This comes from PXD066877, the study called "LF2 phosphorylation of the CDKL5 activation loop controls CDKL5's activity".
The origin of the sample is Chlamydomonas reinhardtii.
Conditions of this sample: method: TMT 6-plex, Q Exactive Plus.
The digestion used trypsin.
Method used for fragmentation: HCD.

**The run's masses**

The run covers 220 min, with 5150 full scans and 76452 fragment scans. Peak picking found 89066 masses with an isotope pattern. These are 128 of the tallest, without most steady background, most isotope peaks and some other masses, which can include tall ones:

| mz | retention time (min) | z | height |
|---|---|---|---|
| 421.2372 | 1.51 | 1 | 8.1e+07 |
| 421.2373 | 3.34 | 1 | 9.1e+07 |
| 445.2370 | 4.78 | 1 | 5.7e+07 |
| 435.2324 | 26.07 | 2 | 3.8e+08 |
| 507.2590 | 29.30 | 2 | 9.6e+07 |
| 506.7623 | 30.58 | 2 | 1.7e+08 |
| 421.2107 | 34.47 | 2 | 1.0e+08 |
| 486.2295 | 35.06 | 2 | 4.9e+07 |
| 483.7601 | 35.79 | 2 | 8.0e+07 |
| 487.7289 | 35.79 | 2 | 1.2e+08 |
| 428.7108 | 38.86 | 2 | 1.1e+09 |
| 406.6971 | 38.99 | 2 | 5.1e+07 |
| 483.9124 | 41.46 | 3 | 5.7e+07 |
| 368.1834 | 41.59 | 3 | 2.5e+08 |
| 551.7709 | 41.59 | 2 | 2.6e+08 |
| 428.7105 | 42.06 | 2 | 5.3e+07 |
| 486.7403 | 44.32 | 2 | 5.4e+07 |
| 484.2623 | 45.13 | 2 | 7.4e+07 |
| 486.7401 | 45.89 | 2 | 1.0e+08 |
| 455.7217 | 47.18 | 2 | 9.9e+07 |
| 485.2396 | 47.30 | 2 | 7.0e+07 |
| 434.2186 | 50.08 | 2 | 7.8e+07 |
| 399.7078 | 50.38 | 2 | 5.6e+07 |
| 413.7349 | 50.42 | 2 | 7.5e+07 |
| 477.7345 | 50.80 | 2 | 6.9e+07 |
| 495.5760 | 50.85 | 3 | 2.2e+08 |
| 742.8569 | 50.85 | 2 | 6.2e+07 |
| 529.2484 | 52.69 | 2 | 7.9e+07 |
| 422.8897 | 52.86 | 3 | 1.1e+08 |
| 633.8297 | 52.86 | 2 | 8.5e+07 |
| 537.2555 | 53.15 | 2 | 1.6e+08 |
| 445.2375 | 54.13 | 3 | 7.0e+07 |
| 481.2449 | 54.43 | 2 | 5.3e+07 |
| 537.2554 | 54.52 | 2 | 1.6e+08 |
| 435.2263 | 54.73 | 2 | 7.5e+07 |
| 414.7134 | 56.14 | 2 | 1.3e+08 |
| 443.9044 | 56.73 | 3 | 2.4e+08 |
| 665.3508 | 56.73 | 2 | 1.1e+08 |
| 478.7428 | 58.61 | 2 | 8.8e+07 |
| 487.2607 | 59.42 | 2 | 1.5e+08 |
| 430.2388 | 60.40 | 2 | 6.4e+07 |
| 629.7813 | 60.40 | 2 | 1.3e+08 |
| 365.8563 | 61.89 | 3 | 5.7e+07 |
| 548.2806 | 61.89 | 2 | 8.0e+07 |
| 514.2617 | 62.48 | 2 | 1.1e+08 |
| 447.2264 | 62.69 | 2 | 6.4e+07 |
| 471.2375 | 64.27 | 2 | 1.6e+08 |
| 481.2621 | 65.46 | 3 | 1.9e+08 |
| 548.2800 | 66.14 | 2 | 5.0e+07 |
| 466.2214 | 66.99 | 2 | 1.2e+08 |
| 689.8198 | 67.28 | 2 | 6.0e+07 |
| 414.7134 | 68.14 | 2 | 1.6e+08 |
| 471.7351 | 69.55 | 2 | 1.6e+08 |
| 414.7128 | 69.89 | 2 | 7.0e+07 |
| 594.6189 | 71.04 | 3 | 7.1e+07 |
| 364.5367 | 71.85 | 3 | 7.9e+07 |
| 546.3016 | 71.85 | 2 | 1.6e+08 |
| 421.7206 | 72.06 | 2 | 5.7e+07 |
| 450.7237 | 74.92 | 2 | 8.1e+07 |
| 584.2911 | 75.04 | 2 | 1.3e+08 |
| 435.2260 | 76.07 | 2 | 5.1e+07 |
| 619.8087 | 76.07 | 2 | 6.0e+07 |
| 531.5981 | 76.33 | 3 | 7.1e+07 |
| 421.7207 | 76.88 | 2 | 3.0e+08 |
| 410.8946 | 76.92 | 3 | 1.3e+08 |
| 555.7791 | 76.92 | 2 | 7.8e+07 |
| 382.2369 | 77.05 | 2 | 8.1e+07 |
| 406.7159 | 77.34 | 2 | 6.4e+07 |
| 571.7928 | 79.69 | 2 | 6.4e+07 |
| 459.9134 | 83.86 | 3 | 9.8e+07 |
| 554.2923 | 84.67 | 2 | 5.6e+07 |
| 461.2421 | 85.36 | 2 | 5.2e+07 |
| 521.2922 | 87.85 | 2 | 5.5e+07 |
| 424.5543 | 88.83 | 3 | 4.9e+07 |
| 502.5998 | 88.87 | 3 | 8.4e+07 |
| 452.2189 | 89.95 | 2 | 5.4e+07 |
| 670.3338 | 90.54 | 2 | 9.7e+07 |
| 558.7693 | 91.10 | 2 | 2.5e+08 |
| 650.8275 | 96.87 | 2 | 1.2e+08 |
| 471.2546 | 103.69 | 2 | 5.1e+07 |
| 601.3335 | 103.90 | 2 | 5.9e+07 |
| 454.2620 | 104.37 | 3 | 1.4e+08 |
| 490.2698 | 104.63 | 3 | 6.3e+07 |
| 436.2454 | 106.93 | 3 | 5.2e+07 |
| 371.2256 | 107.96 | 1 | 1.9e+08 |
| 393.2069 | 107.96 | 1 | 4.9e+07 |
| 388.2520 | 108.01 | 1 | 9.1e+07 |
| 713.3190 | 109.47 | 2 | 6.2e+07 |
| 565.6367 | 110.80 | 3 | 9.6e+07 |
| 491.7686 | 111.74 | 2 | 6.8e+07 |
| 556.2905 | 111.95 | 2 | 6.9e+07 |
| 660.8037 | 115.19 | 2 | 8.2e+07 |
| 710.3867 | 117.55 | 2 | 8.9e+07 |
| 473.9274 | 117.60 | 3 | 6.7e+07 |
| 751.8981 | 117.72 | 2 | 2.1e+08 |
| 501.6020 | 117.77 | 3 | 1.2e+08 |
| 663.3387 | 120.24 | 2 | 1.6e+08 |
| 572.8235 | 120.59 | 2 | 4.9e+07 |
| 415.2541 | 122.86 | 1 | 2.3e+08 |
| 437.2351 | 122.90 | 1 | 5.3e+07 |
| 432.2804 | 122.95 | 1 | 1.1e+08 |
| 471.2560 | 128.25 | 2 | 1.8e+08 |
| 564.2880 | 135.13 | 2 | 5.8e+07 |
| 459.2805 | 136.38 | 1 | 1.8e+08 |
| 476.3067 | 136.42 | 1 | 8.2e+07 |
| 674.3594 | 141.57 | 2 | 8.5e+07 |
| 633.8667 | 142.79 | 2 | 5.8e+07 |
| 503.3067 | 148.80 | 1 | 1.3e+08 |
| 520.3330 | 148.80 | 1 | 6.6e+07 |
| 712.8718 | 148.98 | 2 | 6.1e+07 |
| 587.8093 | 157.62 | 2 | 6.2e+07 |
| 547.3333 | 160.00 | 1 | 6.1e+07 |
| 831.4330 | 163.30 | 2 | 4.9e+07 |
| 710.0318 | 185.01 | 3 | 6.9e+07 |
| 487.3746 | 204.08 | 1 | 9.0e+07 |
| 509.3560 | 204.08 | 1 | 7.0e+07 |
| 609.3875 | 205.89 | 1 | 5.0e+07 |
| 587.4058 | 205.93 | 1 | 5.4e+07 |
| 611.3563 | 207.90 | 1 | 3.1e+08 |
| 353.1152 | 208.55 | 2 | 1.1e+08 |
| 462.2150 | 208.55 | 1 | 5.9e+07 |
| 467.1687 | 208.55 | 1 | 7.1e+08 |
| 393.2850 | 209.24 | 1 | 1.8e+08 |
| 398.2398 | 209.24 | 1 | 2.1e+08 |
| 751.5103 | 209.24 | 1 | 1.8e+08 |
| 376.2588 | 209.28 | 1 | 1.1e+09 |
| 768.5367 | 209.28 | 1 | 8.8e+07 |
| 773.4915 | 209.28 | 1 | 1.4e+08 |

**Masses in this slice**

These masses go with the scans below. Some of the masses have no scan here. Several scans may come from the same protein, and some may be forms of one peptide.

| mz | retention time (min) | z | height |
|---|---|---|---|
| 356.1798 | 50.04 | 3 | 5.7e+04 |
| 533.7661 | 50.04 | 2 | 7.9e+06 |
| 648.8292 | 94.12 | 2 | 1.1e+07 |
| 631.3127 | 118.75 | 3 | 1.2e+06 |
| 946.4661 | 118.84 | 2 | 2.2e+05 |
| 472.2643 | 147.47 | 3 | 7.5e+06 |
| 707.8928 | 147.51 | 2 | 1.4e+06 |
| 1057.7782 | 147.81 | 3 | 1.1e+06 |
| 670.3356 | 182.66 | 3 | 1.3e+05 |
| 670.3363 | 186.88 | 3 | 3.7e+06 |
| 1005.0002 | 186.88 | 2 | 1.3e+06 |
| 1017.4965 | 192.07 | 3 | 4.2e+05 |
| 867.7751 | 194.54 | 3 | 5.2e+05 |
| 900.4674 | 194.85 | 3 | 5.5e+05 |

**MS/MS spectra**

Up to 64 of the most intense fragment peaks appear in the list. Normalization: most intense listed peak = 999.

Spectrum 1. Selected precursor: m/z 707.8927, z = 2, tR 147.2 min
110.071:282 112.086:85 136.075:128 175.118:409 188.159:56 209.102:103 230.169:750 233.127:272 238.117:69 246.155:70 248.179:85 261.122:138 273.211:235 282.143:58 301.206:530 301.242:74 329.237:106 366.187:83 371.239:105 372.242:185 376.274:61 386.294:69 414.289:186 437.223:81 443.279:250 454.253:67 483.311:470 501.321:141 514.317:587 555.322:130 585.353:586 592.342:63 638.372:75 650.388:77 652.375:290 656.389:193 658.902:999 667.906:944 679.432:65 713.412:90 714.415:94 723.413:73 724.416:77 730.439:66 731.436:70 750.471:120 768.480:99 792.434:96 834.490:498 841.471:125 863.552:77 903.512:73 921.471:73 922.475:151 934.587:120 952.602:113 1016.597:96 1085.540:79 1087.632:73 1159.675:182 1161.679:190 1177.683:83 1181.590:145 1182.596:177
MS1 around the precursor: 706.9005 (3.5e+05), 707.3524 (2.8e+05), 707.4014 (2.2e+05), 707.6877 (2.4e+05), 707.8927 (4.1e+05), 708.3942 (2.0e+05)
Ions assigned:
y(1): 175.118
y(2): 246.155
y(4): 454.253
y(6): 638.372
y(8): 834.490
b(1): 301.206
b(2): 414.289
y(3)-NH3: 366.187
y(4)-NH3: 437.223
y(9)-H3PO4: 903.512
y(10)-H3PO4: 1016.597
b(3)-H3PO4: 483.311
b(5)-H3PO4: 679.432
b(6)-H3PO4: 750.471
b(7)-H3PO4: 863.552
b(8)-H3PO4: 934.587
a(1): 273.211
a(2): 386.294
p-H3PO4 2+: 658.902
immonium H: 110.071
immonium R-NH3: 112.086
tag ion: 230.169
First choice: [TMT6plex]-ALS[Phospho]PVAIAHAR (prob. 99%)
Protein: Uncharacterized protein (CHLRE_01g018750v5, A0A2K3E5X0)

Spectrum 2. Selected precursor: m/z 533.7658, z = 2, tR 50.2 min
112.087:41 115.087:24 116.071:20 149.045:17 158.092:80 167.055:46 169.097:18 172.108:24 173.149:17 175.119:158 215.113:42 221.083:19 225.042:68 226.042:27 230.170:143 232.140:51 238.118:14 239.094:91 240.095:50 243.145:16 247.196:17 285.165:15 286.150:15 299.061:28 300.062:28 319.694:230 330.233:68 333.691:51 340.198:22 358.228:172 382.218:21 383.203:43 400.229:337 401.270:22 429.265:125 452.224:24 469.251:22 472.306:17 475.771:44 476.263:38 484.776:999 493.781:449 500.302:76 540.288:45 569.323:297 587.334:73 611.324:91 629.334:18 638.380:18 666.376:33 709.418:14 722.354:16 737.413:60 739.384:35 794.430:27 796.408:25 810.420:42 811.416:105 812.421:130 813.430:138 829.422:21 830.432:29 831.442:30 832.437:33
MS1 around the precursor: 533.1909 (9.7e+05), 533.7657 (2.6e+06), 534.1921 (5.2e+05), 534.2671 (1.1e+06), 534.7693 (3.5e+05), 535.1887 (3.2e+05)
Ions assigned:
y(1): 175.119
y(2): 232.140
y(4): 400.229
b(1): 358.228
b(2): 429.265
b(3): 500.302
y(1)-NH3: 158.092
y(2)-NH3: 215.113
y(3)-H2O: 285.165
y(3)-NH3: 286.150
y(4)-H2O: 382.218
y(4)-NH3: 383.203
y(5)-H3PO4: 469.251
y(6)-H3PO4: 540.288
y(7)-H3PO4: 611.324
b(4)-H3PO4: 569.323
b(5)-H3PO4: 666.376
b(6)-H3PO4: 737.413
b(7)-H3PO4: 794.430
a(1): 330.233
a(2): 401.270
a(3): 472.306
p-H3PO4 2+: 484.776
int(PA): 169.097
immonium R-NH3: 112.087
tag ion: 230.170
First choice: [TMT6plex]-QAAS[Phospho]PAGR (prob. 99%)
Protein: Uncharacterized protein (CHLRE_01g018750v5, A0A2K3E5X0)

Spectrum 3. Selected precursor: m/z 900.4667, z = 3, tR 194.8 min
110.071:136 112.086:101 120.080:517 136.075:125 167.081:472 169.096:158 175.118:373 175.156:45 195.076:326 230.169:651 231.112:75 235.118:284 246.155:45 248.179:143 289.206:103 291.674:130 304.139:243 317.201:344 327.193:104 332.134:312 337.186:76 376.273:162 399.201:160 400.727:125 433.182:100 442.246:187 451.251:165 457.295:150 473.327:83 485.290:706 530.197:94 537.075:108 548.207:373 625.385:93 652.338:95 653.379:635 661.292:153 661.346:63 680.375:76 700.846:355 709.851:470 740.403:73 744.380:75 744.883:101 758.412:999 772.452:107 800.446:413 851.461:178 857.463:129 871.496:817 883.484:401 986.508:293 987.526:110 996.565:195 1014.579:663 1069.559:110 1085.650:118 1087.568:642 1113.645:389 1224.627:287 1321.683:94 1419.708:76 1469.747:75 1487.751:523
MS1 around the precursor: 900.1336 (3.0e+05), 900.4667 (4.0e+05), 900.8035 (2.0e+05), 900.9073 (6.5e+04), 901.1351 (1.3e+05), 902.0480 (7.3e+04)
Ions assigned:
y(1): 175.118
y(2): 246.155
y(7): 758.412
y(8): 871.496
y(10): 1087.568
y(11): 1224.627
y(12): 1321.683
y(12) 2+: 661.346
b(1): 317.201
b(3): 485.290
b(5): 653.379
b(6): 800.446
b(8): 1014.579
b(9): 1113.645
y(7)-H2O: 740.403
y(10)-H2O: 1069.559
y(12)-H2O 2+: 652.338
y(14)-H3PO4: 1487.751
y(14)-H3PO4 2+: 744.380
b(7)-H2O: 883.484
b(8)-H2O: 996.565
a(1): 289.206
a(3): 457.295
a(5): 625.385
a(6): 772.452
a(9): 1085.650
int(PA): 169.096
int(PH): 235.118
int(PAPA): 337.186
immonium H: 110.071
immonium R-NH3: 112.086
immonium F: 120.080
tag ion: 230.169
y(14)-H3PO4 2+ iso1: 744.883
First choice: [TMT6plex]-SPAPAFTLVPS[Phospho]PHTDLPQSSLAR selected as M+1 (prob. 99%)
Protein: Uncharacterized protein (CHLRE_01g018750v5, A0A2K3E5X0)

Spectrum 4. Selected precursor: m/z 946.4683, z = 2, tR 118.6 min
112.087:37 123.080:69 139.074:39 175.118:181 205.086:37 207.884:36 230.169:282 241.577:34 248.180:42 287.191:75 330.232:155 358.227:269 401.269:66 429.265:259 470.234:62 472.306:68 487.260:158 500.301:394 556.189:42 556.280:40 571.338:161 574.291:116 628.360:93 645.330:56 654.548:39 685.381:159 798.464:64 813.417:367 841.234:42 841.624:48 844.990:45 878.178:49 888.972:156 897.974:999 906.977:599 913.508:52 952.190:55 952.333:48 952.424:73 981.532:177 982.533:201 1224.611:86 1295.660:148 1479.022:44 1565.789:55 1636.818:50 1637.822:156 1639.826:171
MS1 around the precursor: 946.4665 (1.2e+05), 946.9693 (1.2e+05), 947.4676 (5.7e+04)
Ions assigned:
y(1): 175.118
y(5): 487.260
y(6): 574.291
y(7): 645.330
y(9): 813.417
b(1): 287.191
b(2): 358.227
b(3): 429.265
b(4): 500.301
b(5): 571.338
b(6): 628.360
b(7): 685.381
b(8): 798.464
y(5)-NH3: 470.234
y(6)-H2O: 556.280
b(11)-H3PO4: 981.532
a(2): 330.232
a(3): 401.269
a(4): 472.306
immonium R-NH3: 112.087
tag ion: 230.169
b(11)-H3PO4 iso1: 982.533
First choice: [TMT6plex]-GAAAAGGLGGS[Phospho]PAASPSGAR (prob. 99%)
Protein: Uncharacterized protein (CHLRE_01g018750v5, A0A2K3E5X0)

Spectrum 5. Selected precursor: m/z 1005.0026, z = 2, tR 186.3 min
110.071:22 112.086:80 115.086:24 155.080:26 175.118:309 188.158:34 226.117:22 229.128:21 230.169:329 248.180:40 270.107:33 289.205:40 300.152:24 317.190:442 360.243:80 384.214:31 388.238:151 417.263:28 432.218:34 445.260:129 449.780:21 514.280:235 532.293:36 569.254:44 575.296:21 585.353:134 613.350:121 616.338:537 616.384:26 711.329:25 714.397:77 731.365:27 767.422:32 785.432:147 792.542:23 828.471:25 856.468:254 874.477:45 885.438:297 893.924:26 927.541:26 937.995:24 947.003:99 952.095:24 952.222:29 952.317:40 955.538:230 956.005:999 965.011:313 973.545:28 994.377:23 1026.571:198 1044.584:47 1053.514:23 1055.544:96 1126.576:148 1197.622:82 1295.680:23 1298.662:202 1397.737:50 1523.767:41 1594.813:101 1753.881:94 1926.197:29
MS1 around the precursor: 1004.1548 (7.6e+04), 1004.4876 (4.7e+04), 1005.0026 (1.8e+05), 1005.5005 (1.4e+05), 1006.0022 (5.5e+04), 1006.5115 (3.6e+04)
Ions assigned:
y(1): 175.118
y(3): 317.190
y(4): 432.218
y(6): 616.338
y(7): 731.365
y(9): 885.438
y(11): 1055.544
y(12): 1126.576
y(13): 1197.622
y(14): 1298.662
y(15): 1397.737
b(2): 388.238
b(3): 445.260
b(5): 711.329
b(9): 1053.514
y(2)-NH3: 229.128
y(17)-H3PO4: 1523.767
b(4)-H3PO4: 514.280
b(5)-H3PO4: 613.350
b(6)-H3PO4: 714.397
b(7)-H3PO4: 785.432
b(8)-H3PO4: 856.468
b(9)-H3PO4: 955.538
b(10)-H3PO4: 1026.571
b(13)-H3PO4: 1295.680
b(16)-H3PO4: 1594.813
a(1): 289.205
a(2): 360.243
a(3): 417.263
p-H3PO4 2+: 956.005
int(PG): 155.080
int(APG): 226.117
int(PGD): 270.107
int(DLA): 300.152
int(PGDLAD): 569.254
immonium R-NH3: 112.086
tag ion: 230.169
First choice: [TMT6plex]-SAGS[Phospho]VTAAVAPGDLADAAR (prob. 99%)
Protein: Uncharacterized protein (CHLRE_01g018750v5, A0A2K3E5X0)

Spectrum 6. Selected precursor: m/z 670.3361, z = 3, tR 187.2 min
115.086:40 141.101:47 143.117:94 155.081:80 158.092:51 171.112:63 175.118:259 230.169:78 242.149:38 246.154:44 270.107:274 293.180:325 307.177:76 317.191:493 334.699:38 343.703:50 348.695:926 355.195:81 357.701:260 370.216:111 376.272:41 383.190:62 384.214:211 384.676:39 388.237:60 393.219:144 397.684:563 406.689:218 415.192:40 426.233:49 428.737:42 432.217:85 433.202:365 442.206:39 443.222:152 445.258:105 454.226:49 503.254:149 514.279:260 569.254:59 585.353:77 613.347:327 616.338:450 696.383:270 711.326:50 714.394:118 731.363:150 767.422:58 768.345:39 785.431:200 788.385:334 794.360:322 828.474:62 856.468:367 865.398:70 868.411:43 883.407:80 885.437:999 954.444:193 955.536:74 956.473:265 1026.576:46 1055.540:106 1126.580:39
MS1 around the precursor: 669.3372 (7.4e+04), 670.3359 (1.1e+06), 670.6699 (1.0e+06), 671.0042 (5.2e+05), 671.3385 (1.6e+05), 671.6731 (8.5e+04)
Same neutral mass as scan 5, at another charge. Shared peaks include that scan's y(1), y(3), y(4), y(6), y(7), y(9), y(11) and y(12).
Ions assigned:
y(1): 175.118
y(2): 246.154
y(3): 317.191
y(4): 432.217
y(5): 503.254
y(6): 616.338
y(7): 731.363
y(8): 788.385
y(9): 885.437
y(9) 2+: 443.222
y(10): 956.473
y(11): 1055.540
y(12): 1126.580
b(2): 388.237
b(3): 445.258
b(5): 711.326
b(7): 883.407
b(8): 954.444
y(1)-NH3: 158.092
y(4)-NH3: 415.192
y(9)-NH3: 868.411
b(4)-H3PO4: 514.279
b(5)-H3PO4: 613.347
b(6)-H3PO4: 714.394
b(6)-H2O: 794.360
b(7)-H3PO4: 785.431
b(7)-H2O: 865.398
b(8)-H3PO4: 856.468
b(9)-H3PO4: 955.536
b(10)-H3PO4: 1026.576
int(AV-CO): 143.117
int(PG): 155.081
int(AV): 171.112
int(AAV): 242.149
int(PGD): 270.107
int(PGDL): 383.190
int(PGDLA): 454.226
int(PGDLAD): 569.254
tag ion: 230.169
First choice: [TMT6plex]-SAGS[Phospho]VTAAVAPGDLADAAR (prob. 99%)
Protein: Uncharacterized protein (CHLRE_01g018750v5, A0A2K3E5X0)

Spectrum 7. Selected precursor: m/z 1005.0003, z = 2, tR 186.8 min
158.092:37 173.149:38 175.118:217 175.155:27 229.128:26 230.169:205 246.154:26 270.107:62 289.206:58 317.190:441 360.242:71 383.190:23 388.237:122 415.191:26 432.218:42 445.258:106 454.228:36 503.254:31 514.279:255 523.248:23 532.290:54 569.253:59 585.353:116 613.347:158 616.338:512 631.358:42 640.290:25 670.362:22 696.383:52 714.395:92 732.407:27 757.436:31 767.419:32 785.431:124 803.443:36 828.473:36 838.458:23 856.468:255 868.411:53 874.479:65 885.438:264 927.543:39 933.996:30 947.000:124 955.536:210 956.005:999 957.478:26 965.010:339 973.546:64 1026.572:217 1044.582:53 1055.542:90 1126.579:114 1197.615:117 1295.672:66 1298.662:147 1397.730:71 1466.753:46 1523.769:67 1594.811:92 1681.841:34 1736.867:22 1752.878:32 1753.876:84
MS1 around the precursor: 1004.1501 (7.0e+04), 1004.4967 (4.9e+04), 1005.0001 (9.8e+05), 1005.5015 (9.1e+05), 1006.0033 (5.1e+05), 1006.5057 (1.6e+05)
The same neutral mass as scan 6, in a different charge state and at about the same time. Shared peaks include scan 6's y(2), y(3), y(4), y(5), y(6), y(9), y(11) and y(12).
Ions assigned:
y(1): 175.118
y(2): 246.154
y(3): 317.190
y(4): 432.218
y(5): 503.254
y(6): 616.338
y(9): 885.438
y(11): 1055.542
y(12): 1126.579
y(13): 1197.615
y(14): 1298.662
y(15): 1397.730
b(2): 388.237
b(3): 445.258
y(1)-NH3: 158.092
y(2)-NH3: 229.128
y(4)-NH3: 415.191
y(9)-NH3: 868.411
y(16)-H3PO4: 1466.753
y(17)-H3PO4: 1523.769
b(4)-H3PO4: 514.279
b(5)-H3PO4: 613.347
b(6)-H3PO4: 714.395
b(7)-H3PO4: 785.431
b(8)-H3PO4: 856.468
b(9)-H3PO4: 955.536
b(10)-H3PO4: 1026.572
b(13)-H3PO4: 1295.672
b(16)-H3PO4: 1594.811
a(1): 289.206
a(2): 360.242
p-H3PO4 2+: 956.005
int(PGD): 270.107
int(PGDL): 383.190
int(PGDLA): 454.228
int(PGDLAD): 569.253
tag ion: 230.169
First choice: [TMT6plex]-SAGS[Phospho]VTAAVAPGDLADAAR (prob. 65%) / [TMT6plex]-SAGSVT[Phospho]AAVAPGDLADAAR (prob. 30%)
The fragments leave the site open.
Protein: Uncharacterized protein (CHLRE_01g018750v5, A0A2K3E5X0)

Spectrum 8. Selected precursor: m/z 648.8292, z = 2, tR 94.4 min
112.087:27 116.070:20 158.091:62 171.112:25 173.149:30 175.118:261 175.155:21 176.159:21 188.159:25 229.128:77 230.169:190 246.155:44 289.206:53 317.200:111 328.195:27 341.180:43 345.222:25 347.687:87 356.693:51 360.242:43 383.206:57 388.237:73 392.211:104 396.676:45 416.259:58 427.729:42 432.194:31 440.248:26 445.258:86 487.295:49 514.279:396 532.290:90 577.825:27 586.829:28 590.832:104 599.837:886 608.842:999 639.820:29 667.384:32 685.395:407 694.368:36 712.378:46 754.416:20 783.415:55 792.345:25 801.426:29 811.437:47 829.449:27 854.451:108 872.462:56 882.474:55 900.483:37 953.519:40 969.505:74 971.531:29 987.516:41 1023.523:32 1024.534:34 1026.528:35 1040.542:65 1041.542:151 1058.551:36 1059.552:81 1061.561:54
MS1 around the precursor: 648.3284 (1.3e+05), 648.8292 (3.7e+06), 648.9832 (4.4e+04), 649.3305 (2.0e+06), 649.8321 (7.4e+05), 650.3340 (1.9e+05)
Ions assigned:
y(1): 175.118
y(2): 246.155
y(3): 345.222
y(4): 416.259
y(5): 487.295
y(7): 685.395
b(1): 317.200
b(2): 388.237
b(3): 445.258
y(1)-NH3: 158.091
y(2)-NH3: 229.128
y(3)-NH3: 328.195
y(7)-H2O: 667.384
y(8)-H3PO4: 754.416
y(9)-H3PO4: 811.437
y(10)-H3PO4: 882.474
b(4)-H3PO4: 514.279
b(6)-H3PO4: 712.378
b(6)-H2O: 792.345
b(7)-H3PO4: 783.415
b(8)-H3PO4: 854.451
b(9)-H3PO4: 953.519
a(1): 289.206
a(2): 360.242
p-H3PO4 2+: 599.837
p-H2O 2+: 639.820
int(AV): 171.112
int(PTAA): 341.180
int(PTAAV): 440.248
immonium R-NH3: 112.087
tag ion: 230.169
First choice: [TMT6plex]-SAGS[Phospho]PTAAVAR (prob. 99%)
Protein: Uncharacterized protein (CHLRE_01g018750v5, A0A2K3E5X0)

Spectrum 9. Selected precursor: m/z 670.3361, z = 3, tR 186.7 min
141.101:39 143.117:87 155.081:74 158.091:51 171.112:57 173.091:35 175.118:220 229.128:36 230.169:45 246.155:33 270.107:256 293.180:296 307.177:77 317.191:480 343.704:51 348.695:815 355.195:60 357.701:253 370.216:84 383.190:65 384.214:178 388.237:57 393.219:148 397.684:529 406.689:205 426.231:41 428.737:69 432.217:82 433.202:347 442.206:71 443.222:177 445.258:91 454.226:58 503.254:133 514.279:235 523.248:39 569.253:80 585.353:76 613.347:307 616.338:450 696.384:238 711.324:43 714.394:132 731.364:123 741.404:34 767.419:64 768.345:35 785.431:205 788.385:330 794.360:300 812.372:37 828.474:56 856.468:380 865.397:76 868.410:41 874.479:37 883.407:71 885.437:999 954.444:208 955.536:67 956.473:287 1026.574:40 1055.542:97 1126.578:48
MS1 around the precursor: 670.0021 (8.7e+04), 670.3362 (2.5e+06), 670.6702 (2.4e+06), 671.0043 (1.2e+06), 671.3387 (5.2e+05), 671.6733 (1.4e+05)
The same precursor as scan 6. Shared peaks include that scan's y(6), y(7), y(8), y(9), y(9) 2+, y(10), y(11) and y(12).
Ions assigned:
y(1): 175.118
y(2): 246.155
y(3): 317.191
y(4): 432.217
y(5): 503.254
y(6): 616.338
y(7): 731.364
y(8): 788.385
y(9): 885.437
y(9) 2+: 443.222
y(10): 956.473
y(11): 1055.542
y(12): 1126.578
b(2): 388.237
b(3): 445.258
b(5): 711.324
b(6): 812.372
b(7): 883.407
b(8): 954.444
y(1)-NH3: 158.091
y(2)-NH3: 229.128
y(9)-NH3: 868.410
b(4)-H3PO4: 514.279
b(5)-H3PO4: 613.347
b(6)-H3PO4: 714.394
b(6)-H2O: 794.360
b(7)-H3PO4: 785.431
b(7)-H2O: 865.397
b(8)-H3PO4: 856.468
b(9)-H3PO4: 955.536
b(10)-H3PO4: 1026.574
int(AV-CO): 143.117
int(PG): 155.081
int(AV): 171.112
int(TA): 173.091
int(PGD): 270.107
int(PGDL): 383.190
int(PGDLA): 454.226
int(PGDLAD): 569.253
tag ion: 230.169
First choice: [TMT6plex]-SAGS[Phospho]VTAAVAPGDLADAAR (prob. 99%)
Protein: Uncharacterized protein (CHLRE_01g018750v5, A0A2K3E5X0)

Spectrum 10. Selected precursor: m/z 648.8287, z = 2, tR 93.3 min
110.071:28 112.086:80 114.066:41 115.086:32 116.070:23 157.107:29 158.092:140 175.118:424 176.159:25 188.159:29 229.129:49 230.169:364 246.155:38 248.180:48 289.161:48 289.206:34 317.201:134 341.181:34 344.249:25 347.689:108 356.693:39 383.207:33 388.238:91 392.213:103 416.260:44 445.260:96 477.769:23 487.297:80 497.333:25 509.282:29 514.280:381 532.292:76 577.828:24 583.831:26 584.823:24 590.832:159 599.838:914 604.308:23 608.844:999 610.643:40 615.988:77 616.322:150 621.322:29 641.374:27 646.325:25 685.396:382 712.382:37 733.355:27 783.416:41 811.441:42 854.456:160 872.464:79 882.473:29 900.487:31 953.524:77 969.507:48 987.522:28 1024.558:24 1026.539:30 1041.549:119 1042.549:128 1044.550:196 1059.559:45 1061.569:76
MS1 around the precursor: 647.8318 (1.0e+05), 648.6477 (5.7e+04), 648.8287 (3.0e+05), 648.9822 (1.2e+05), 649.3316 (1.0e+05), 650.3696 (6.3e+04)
Same precursor as scan 8. The peaks in common include scan 8's b(1), b(2), b(3), y(1), y(2), y(4), y(5) and y(7).
Ions assigned:
y(1): 175.118
y(2): 246.155
y(4): 416.260
y(5): 487.297
y(7): 685.396
b(1): 317.201
b(2): 388.238
b(3): 445.260
y(1)-H2O: 157.107
y(1)-NH3: 158.092
y(2)-NH3: 229.129
y(9)-H3PO4: 811.441
y(10)-H3PO4: 882.473
b(4)-H3PO4: 514.280
b(6)-H3PO4: 712.382
b(7)-H3PO4: 783.416
b(8)-H3PO4: 854.456
b(9)-H3PO4: 953.524
b(10)-H3PO4: 1024.558
a(1): 289.206
p-H3PO4 2+: 599.838
int(PTAA): 341.181
immonium R-NH3: 112.086
tag ion: 230.169
First choice: [TMT6plex]-SAGS[Phospho]PTAAVAR (prob. 98%)
Protein: Uncharacterized protein (CHLRE_01g018750v5, A0A2K3E5X0)

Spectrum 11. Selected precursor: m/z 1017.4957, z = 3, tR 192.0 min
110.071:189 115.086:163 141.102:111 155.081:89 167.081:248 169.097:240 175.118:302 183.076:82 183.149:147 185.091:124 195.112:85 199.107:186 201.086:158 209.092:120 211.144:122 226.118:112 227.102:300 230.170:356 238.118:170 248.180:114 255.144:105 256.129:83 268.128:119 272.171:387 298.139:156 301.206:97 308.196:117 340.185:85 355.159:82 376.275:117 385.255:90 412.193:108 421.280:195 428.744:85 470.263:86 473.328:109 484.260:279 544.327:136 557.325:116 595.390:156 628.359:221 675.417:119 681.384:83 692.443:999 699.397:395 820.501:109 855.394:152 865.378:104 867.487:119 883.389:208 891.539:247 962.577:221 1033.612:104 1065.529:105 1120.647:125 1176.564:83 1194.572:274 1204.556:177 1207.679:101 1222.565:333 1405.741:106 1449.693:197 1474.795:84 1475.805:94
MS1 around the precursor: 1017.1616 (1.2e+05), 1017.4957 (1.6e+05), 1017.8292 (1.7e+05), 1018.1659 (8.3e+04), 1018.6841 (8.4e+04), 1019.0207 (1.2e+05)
Ions assigned:
y(1): 175.118
y(2): 272.171
b(1): 301.206
b(4): 544.327
b(5): 681.384
b(8) 2+: 484.260
y(2)-NH3: 255.144
immonium H: 110.071
tag ion: 230.170
First choice: [TMT6plex]-AATAHTGQPALPPGSPY[Phospho]LNYDM[Oxidation]LSPR (prob. 25%) / [TMT6plex]-AATAHTGQPALPPGSPYLNY[Phospho]DM[Oxidation]LSPR (prob. 15%) / [TMT6plex]-AATAHTGQPALPPGSPYLNYDM[Oxidation]LS[Phospho]PR (prob. 10%) / [TMT6plex]-AATAHTGQPALPPGS[Phospho]PYLNYDM[Oxidation]LSPR (prob. 5%)
The fragments leave the site open.
Protein: Uncharacterized protein (CHLRE_01g018750v5, A0A2K3E5X0), if the peptide is right

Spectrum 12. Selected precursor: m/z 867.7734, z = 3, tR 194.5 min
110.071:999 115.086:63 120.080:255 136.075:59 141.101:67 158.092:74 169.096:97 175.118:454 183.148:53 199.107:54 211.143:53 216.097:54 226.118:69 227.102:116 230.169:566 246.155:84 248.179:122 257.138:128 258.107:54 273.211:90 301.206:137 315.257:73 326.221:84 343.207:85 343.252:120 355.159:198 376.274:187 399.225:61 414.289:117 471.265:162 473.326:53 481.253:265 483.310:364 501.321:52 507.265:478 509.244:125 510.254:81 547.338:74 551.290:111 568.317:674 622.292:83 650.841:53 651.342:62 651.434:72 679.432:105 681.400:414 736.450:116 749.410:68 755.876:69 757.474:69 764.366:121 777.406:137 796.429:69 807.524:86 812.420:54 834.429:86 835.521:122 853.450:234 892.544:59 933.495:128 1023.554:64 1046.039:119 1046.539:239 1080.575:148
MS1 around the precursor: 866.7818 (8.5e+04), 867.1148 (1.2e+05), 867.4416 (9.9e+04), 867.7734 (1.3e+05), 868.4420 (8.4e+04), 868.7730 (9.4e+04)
Ions assigned:
y(1): 175.118
y(2): 246.155
y(5): 471.265
y(6): 568.317
y(7): 681.400
y(8): 796.429
y(9): 853.450
y(11): 1023.554
y(12): 1080.575
b(1): 343.252
b(2): 414.289
b(5): 777.406
b(6): 834.429
b(7): 933.495
y(1)-NH3: 158.092
y(6)-NH3: 551.290
b(3)-H3PO4: 483.310
b(5)-H3PO4: 679.432
b(6)-H3PO4: 736.450
b(7)-H3PO4: 835.521
b(8)-H3PO4: 892.544
a(1): 315.257
a(5): 749.410
int(PGA): 226.118
int(GAE): 258.107
int(LGDL): 399.225
tag ion: 230.169
First choice: [TMT6plex]-LAS[Phospho]PVGVGAEDSQGGLGDLPPGAAR selected as M+1 (prob. 99%)
Protein: Uncharacterized protein (CHLRE_01g018750v5, A0A2K3E5X0)

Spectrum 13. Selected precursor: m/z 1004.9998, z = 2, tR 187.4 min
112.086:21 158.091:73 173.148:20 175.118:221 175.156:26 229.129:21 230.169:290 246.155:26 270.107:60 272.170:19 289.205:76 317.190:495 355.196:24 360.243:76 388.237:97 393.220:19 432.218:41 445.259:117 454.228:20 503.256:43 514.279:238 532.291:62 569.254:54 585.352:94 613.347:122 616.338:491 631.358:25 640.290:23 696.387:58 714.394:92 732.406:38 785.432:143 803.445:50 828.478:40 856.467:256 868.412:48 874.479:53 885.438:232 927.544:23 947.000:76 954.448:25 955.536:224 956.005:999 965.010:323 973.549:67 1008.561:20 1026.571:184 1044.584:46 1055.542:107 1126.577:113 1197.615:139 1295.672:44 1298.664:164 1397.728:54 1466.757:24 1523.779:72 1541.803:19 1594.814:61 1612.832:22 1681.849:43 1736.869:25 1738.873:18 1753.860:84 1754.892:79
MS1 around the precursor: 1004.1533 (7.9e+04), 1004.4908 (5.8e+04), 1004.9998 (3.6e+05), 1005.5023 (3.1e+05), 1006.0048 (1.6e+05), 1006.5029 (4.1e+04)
Same neutral mass as scan 6, at another charge and at about the same time. The peaks in common include that scan's y(2), y(3), y(4), y(5), y(6), y(9), y(11) and y(12).
Ions assigned:
y(1): 175.118
y(2): 246.155
y(3): 317.190
y(4): 432.218
y(5): 503.256
y(6): 616.338
y(9): 885.438
y(11): 1055.542
y(12): 1126.577
y(13): 1197.615
y(14): 1298.664
y(15): 1397.728
b(2): 388.237
b(3): 445.259
b(8): 954.448
y(1)-NH3: 158.091
y(2)-NH3: 229.129
y(9)-NH3: 868.412
y(16)-H3PO4: 1466.757
y(17)-H3PO4: 1523.779
b(4)-H3PO4: 514.279
b(5)-H3PO4: 613.347
b(6)-H3PO4: 714.394
b(7)-H3PO4: 785.432
b(8)-H3PO4: 856.467
b(9)-H3PO4: 955.536
b(10)-H3PO4: 1026.571
b(13)-H3PO4: 1295.672
b(16)-H3PO4: 1594.814
a(1): 289.205
a(2): 360.243
p-H3PO4 2+: 956.005
int(PGD): 270.107
int(PGDLA): 454.228
int(PGDLAD): 569.254
immonium R-NH3: 112.086
tag ion: 230.169
First choice: [TMT6plex]-SAGS[Phospho]VTAAVAPGDLADAAR (prob. 75%) / [TMT6plex]-SAGSVT[Phospho]AAVAPGDLADAAR (prob. 20%)
The fragments leave the site open.
Protein: Uncharacterized protein (CHLRE_01g018750v5, A0A2K3E5X0)

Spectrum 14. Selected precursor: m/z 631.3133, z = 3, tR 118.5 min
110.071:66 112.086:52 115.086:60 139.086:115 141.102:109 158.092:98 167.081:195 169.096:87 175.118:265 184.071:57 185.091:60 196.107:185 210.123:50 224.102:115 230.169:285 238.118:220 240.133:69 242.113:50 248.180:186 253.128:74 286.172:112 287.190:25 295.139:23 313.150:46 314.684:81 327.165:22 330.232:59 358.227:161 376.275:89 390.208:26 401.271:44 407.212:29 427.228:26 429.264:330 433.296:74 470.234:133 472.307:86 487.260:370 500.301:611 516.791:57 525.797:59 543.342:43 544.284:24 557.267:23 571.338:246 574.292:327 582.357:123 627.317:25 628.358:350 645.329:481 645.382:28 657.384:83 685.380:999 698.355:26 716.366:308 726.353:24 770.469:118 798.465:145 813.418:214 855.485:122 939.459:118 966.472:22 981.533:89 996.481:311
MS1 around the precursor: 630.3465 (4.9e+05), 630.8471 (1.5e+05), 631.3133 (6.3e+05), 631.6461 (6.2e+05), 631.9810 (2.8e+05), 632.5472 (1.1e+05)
Same neutral mass as scan 4, at another charge and at about the same time. Recurring here: that scan's b(6), b(7), b(8), y(1), y(5), y(6), y(7) and y(9).
Ions assigned:
y(1): 175.118
y(4): 390.208
y(5): 487.260
y(6): 574.292
y(7): 645.329
y(8): 716.366
y(9): 813.418
y(9) 2+: 407.212
b(1): 287.190
b(2): 358.227
b(3): 429.264
b(4): 500.301
b(5): 571.338
b(6): 628.358
b(7): 685.380
b(8): 798.465
b(9): 855.485
y(1)-NH3: 158.092
y(5)-NH3: 470.234
y(6)-NH3: 557.267
y(7)-H2O: 627.317
y(8)-H2O: 698.355
y(11)-H3PO4: 939.459
y(12)-H3PO4: 996.481
b(11)-H3PO4: 981.533
a(2): 330.232
a(3): 401.271
a(4): 472.307
a(5): 543.342
a(7): 657.384
a(8): 770.469
int(PA-CO): 141.102
int(SP-H2O): 167.081
int(PA): 169.096
int(SP): 185.091
int(PSG-H2O): 224.102
int(PAA): 240.133
int(PSG): 242.113
int(PSGA): 313.150
int(PAAS): 327.165
immonium R-NH3: 112.086
tag ion: 230.169
First choice: [TMT6plex]-GAAAAGGLGGS[Phospho]PAASPSGAR (prob. 99%)
Protein: Uncharacterized protein (CHLRE_01g018750v5, A0A2K3E5X0)

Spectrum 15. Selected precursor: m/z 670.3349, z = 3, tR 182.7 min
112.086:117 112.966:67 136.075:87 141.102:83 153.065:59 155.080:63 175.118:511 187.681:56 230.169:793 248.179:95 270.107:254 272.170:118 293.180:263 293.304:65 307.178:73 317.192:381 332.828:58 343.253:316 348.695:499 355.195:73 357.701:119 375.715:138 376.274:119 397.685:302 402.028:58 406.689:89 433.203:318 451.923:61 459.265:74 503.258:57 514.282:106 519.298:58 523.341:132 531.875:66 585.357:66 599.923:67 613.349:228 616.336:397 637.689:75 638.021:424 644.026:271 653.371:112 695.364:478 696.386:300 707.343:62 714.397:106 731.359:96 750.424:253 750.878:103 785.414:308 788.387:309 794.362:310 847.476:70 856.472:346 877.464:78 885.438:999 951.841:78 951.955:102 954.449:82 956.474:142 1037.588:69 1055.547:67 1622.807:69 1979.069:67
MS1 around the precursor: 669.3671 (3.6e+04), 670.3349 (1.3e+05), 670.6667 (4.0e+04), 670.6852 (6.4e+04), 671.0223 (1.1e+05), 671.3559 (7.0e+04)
Same precursor as scan 6, but 5 min earlier. The peaks in common include scan 6's y(3), y(5), y(6), y(7), y(8), y(9), y(10) and y(11).
Ions assigned:
y(1): 175.118
y(3): 317.192
y(5): 503.258
y(6): 616.336
y(7): 731.359
y(8): 788.387
y(9): 885.438
y(10): 956.474
y(11): 1055.547
b(8): 954.449
b(4)-H3PO4: 514.282
b(5)-H3PO4: 613.349
b(6)-H3PO4: 714.397
b(6)-H2O: 794.362
b(8)-H3PO4: 856.472
int(PGD): 270.107
immonium R-NH3: 112.086
tag ion: 230.169
First choice: [TMT6plex]-SAGS[Phospho]VTAAVAPGDLADAAR (prob. 85%) / [TMT6plex]-S[Phospho]AGSVTAAVAPGDLADAAR (prob. 15%)
The fragments leave the site open.
Protein: Uncharacterized protein (CHLRE_01g018750v5, A0A2K3E5X0)

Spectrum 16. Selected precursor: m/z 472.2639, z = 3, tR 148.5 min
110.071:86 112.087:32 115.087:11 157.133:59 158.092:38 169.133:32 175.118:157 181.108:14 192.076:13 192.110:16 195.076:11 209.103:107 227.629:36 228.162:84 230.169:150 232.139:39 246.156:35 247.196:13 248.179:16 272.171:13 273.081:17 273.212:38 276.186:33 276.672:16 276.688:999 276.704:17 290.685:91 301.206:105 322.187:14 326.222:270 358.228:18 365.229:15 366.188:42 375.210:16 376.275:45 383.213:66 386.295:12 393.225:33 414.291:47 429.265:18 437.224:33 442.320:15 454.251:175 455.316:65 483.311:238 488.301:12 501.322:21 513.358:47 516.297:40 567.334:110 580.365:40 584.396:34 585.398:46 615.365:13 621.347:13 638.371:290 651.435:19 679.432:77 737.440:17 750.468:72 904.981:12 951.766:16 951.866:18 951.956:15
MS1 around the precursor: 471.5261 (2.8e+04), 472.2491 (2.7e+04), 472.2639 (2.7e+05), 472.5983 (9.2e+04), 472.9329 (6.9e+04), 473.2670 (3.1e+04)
Same neutral mass as scan 1, in a different charge state. Recurring here: scan 1's b(1), b(2), y(1), y(2), y(4) and y(6).
Ions assigned:
y(1): 175.118
y(2): 246.156
y(3): 383.213
y(3) 2+: 192.110
y(4): 454.251
y(4) 2+: 227.629
y(5): 567.334
y(6): 638.371
y(7): 737.440
b(1): 301.206
b(2): 414.291
y(1)-NH3: 158.092
y(3)-NH3: 366.188
y(4)-NH3: 437.224
y(6)-NH3: 621.347
b(3)-H3PO4: 483.311
b(4)-H3PO4: 580.365
b(5)-H3PO4: 679.432
b(6)-H3PO4: 750.468
a(1): 273.212
a(2): 386.295
int(AH-CO): 181.108
int(AH): 209.103
int(IAH): 322.187
int(AIAH): 393.225
immonium H: 110.071
immonium R-NH3: 112.087
tag ion: 230.169
First choice: [TMT6plex]-ALS[Phospho]PVAIAHAR (prob. 99%)
Protein: Uncharacterized protein (CHLRE_01g018750v5, A0A2K3E5X0)

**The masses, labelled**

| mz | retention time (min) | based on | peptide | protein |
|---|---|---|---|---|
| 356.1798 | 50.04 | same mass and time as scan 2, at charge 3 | [TMT6plex]-QAAS[Phospho]PAGR | Uncharacterized protein (A0A2K3E5X0) |
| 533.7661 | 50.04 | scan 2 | [TMT6plex]-QAAS[Phospho]PAGR | Uncharacterized protein (A0A2K3E5X0) |
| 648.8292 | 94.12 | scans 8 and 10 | [TMT6plex]-SAGS[Phospho]PTAAVAR | Uncharacterized protein (A0A2K3E5X0) |
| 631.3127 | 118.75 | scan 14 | [TMT6plex]-GAAAAGGLGGS[Phospho]PAASPSGAR | Uncharacterized protein (A0A2K3E5X0) |
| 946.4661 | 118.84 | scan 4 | [TMT6plex]-GAAAAGGLGGS[Phospho]PAASPSGAR | Uncharacterized protein (A0A2K3E5X0) |
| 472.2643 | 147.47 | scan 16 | [TMT6plex]-ALS[Phospho]PVAIAHAR | Uncharacterized protein (A0A2K3E5X0) |
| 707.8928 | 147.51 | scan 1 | [TMT6plex]-ALS[Phospho]PVAIAHAR | Uncharacterized protein (A0A2K3E5X0) |
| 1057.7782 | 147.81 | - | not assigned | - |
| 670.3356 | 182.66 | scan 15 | [TMT6plex]-SAGS[Phospho]VTAAVAPGDLADAAR (site uncertain) | Uncharacterized protein (A0A2K3E5X0) |
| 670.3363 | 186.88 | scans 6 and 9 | [TMT6plex]-SAGS[Phospho]VTAAVAPGDLADAAR | Uncharacterized protein (A0A2K3E5X0) |
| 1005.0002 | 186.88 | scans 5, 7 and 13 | [TMT6plex]-SAGS[Phospho]VTAAVAPGDLADAAR | Uncharacterized protein (A0A2K3E5X0) |
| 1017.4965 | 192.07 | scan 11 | [TMT6plex]-AATAHTGQPALPPGSPY[Phospho]LNYDM[Oxidation]LSPR (only a guess) | Uncharacterized protein (A0A2K3E5X0), if the peptide is right |
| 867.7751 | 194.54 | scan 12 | [TMT6plex]-LAS[Phospho]PVGVGAEDSQGGLGDLPPGAAR selected as M+1 | Uncharacterized protein (A0A2K3E5X0) |
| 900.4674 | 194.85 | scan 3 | [TMT6plex]-SPAPAFTLVPS[Phospho]PHTDLPQSSLAR selected as M+1 | Uncharacterized protein (A0A2K3E5X0) |

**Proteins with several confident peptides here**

- Scans 1, 2, 3, 4, 5, 6, 7, 8, 9, 10, 12, 13, 14, 15 and 16: 7 peptides of Uncharacterized protein (CHLRE_01g018750v5, A0A2K3E5X0). These scans cover residues 737-756, 760-767, 873-906, 930-959 and 1072-1096 of its 1841 residues. Scan 11 may belong here too.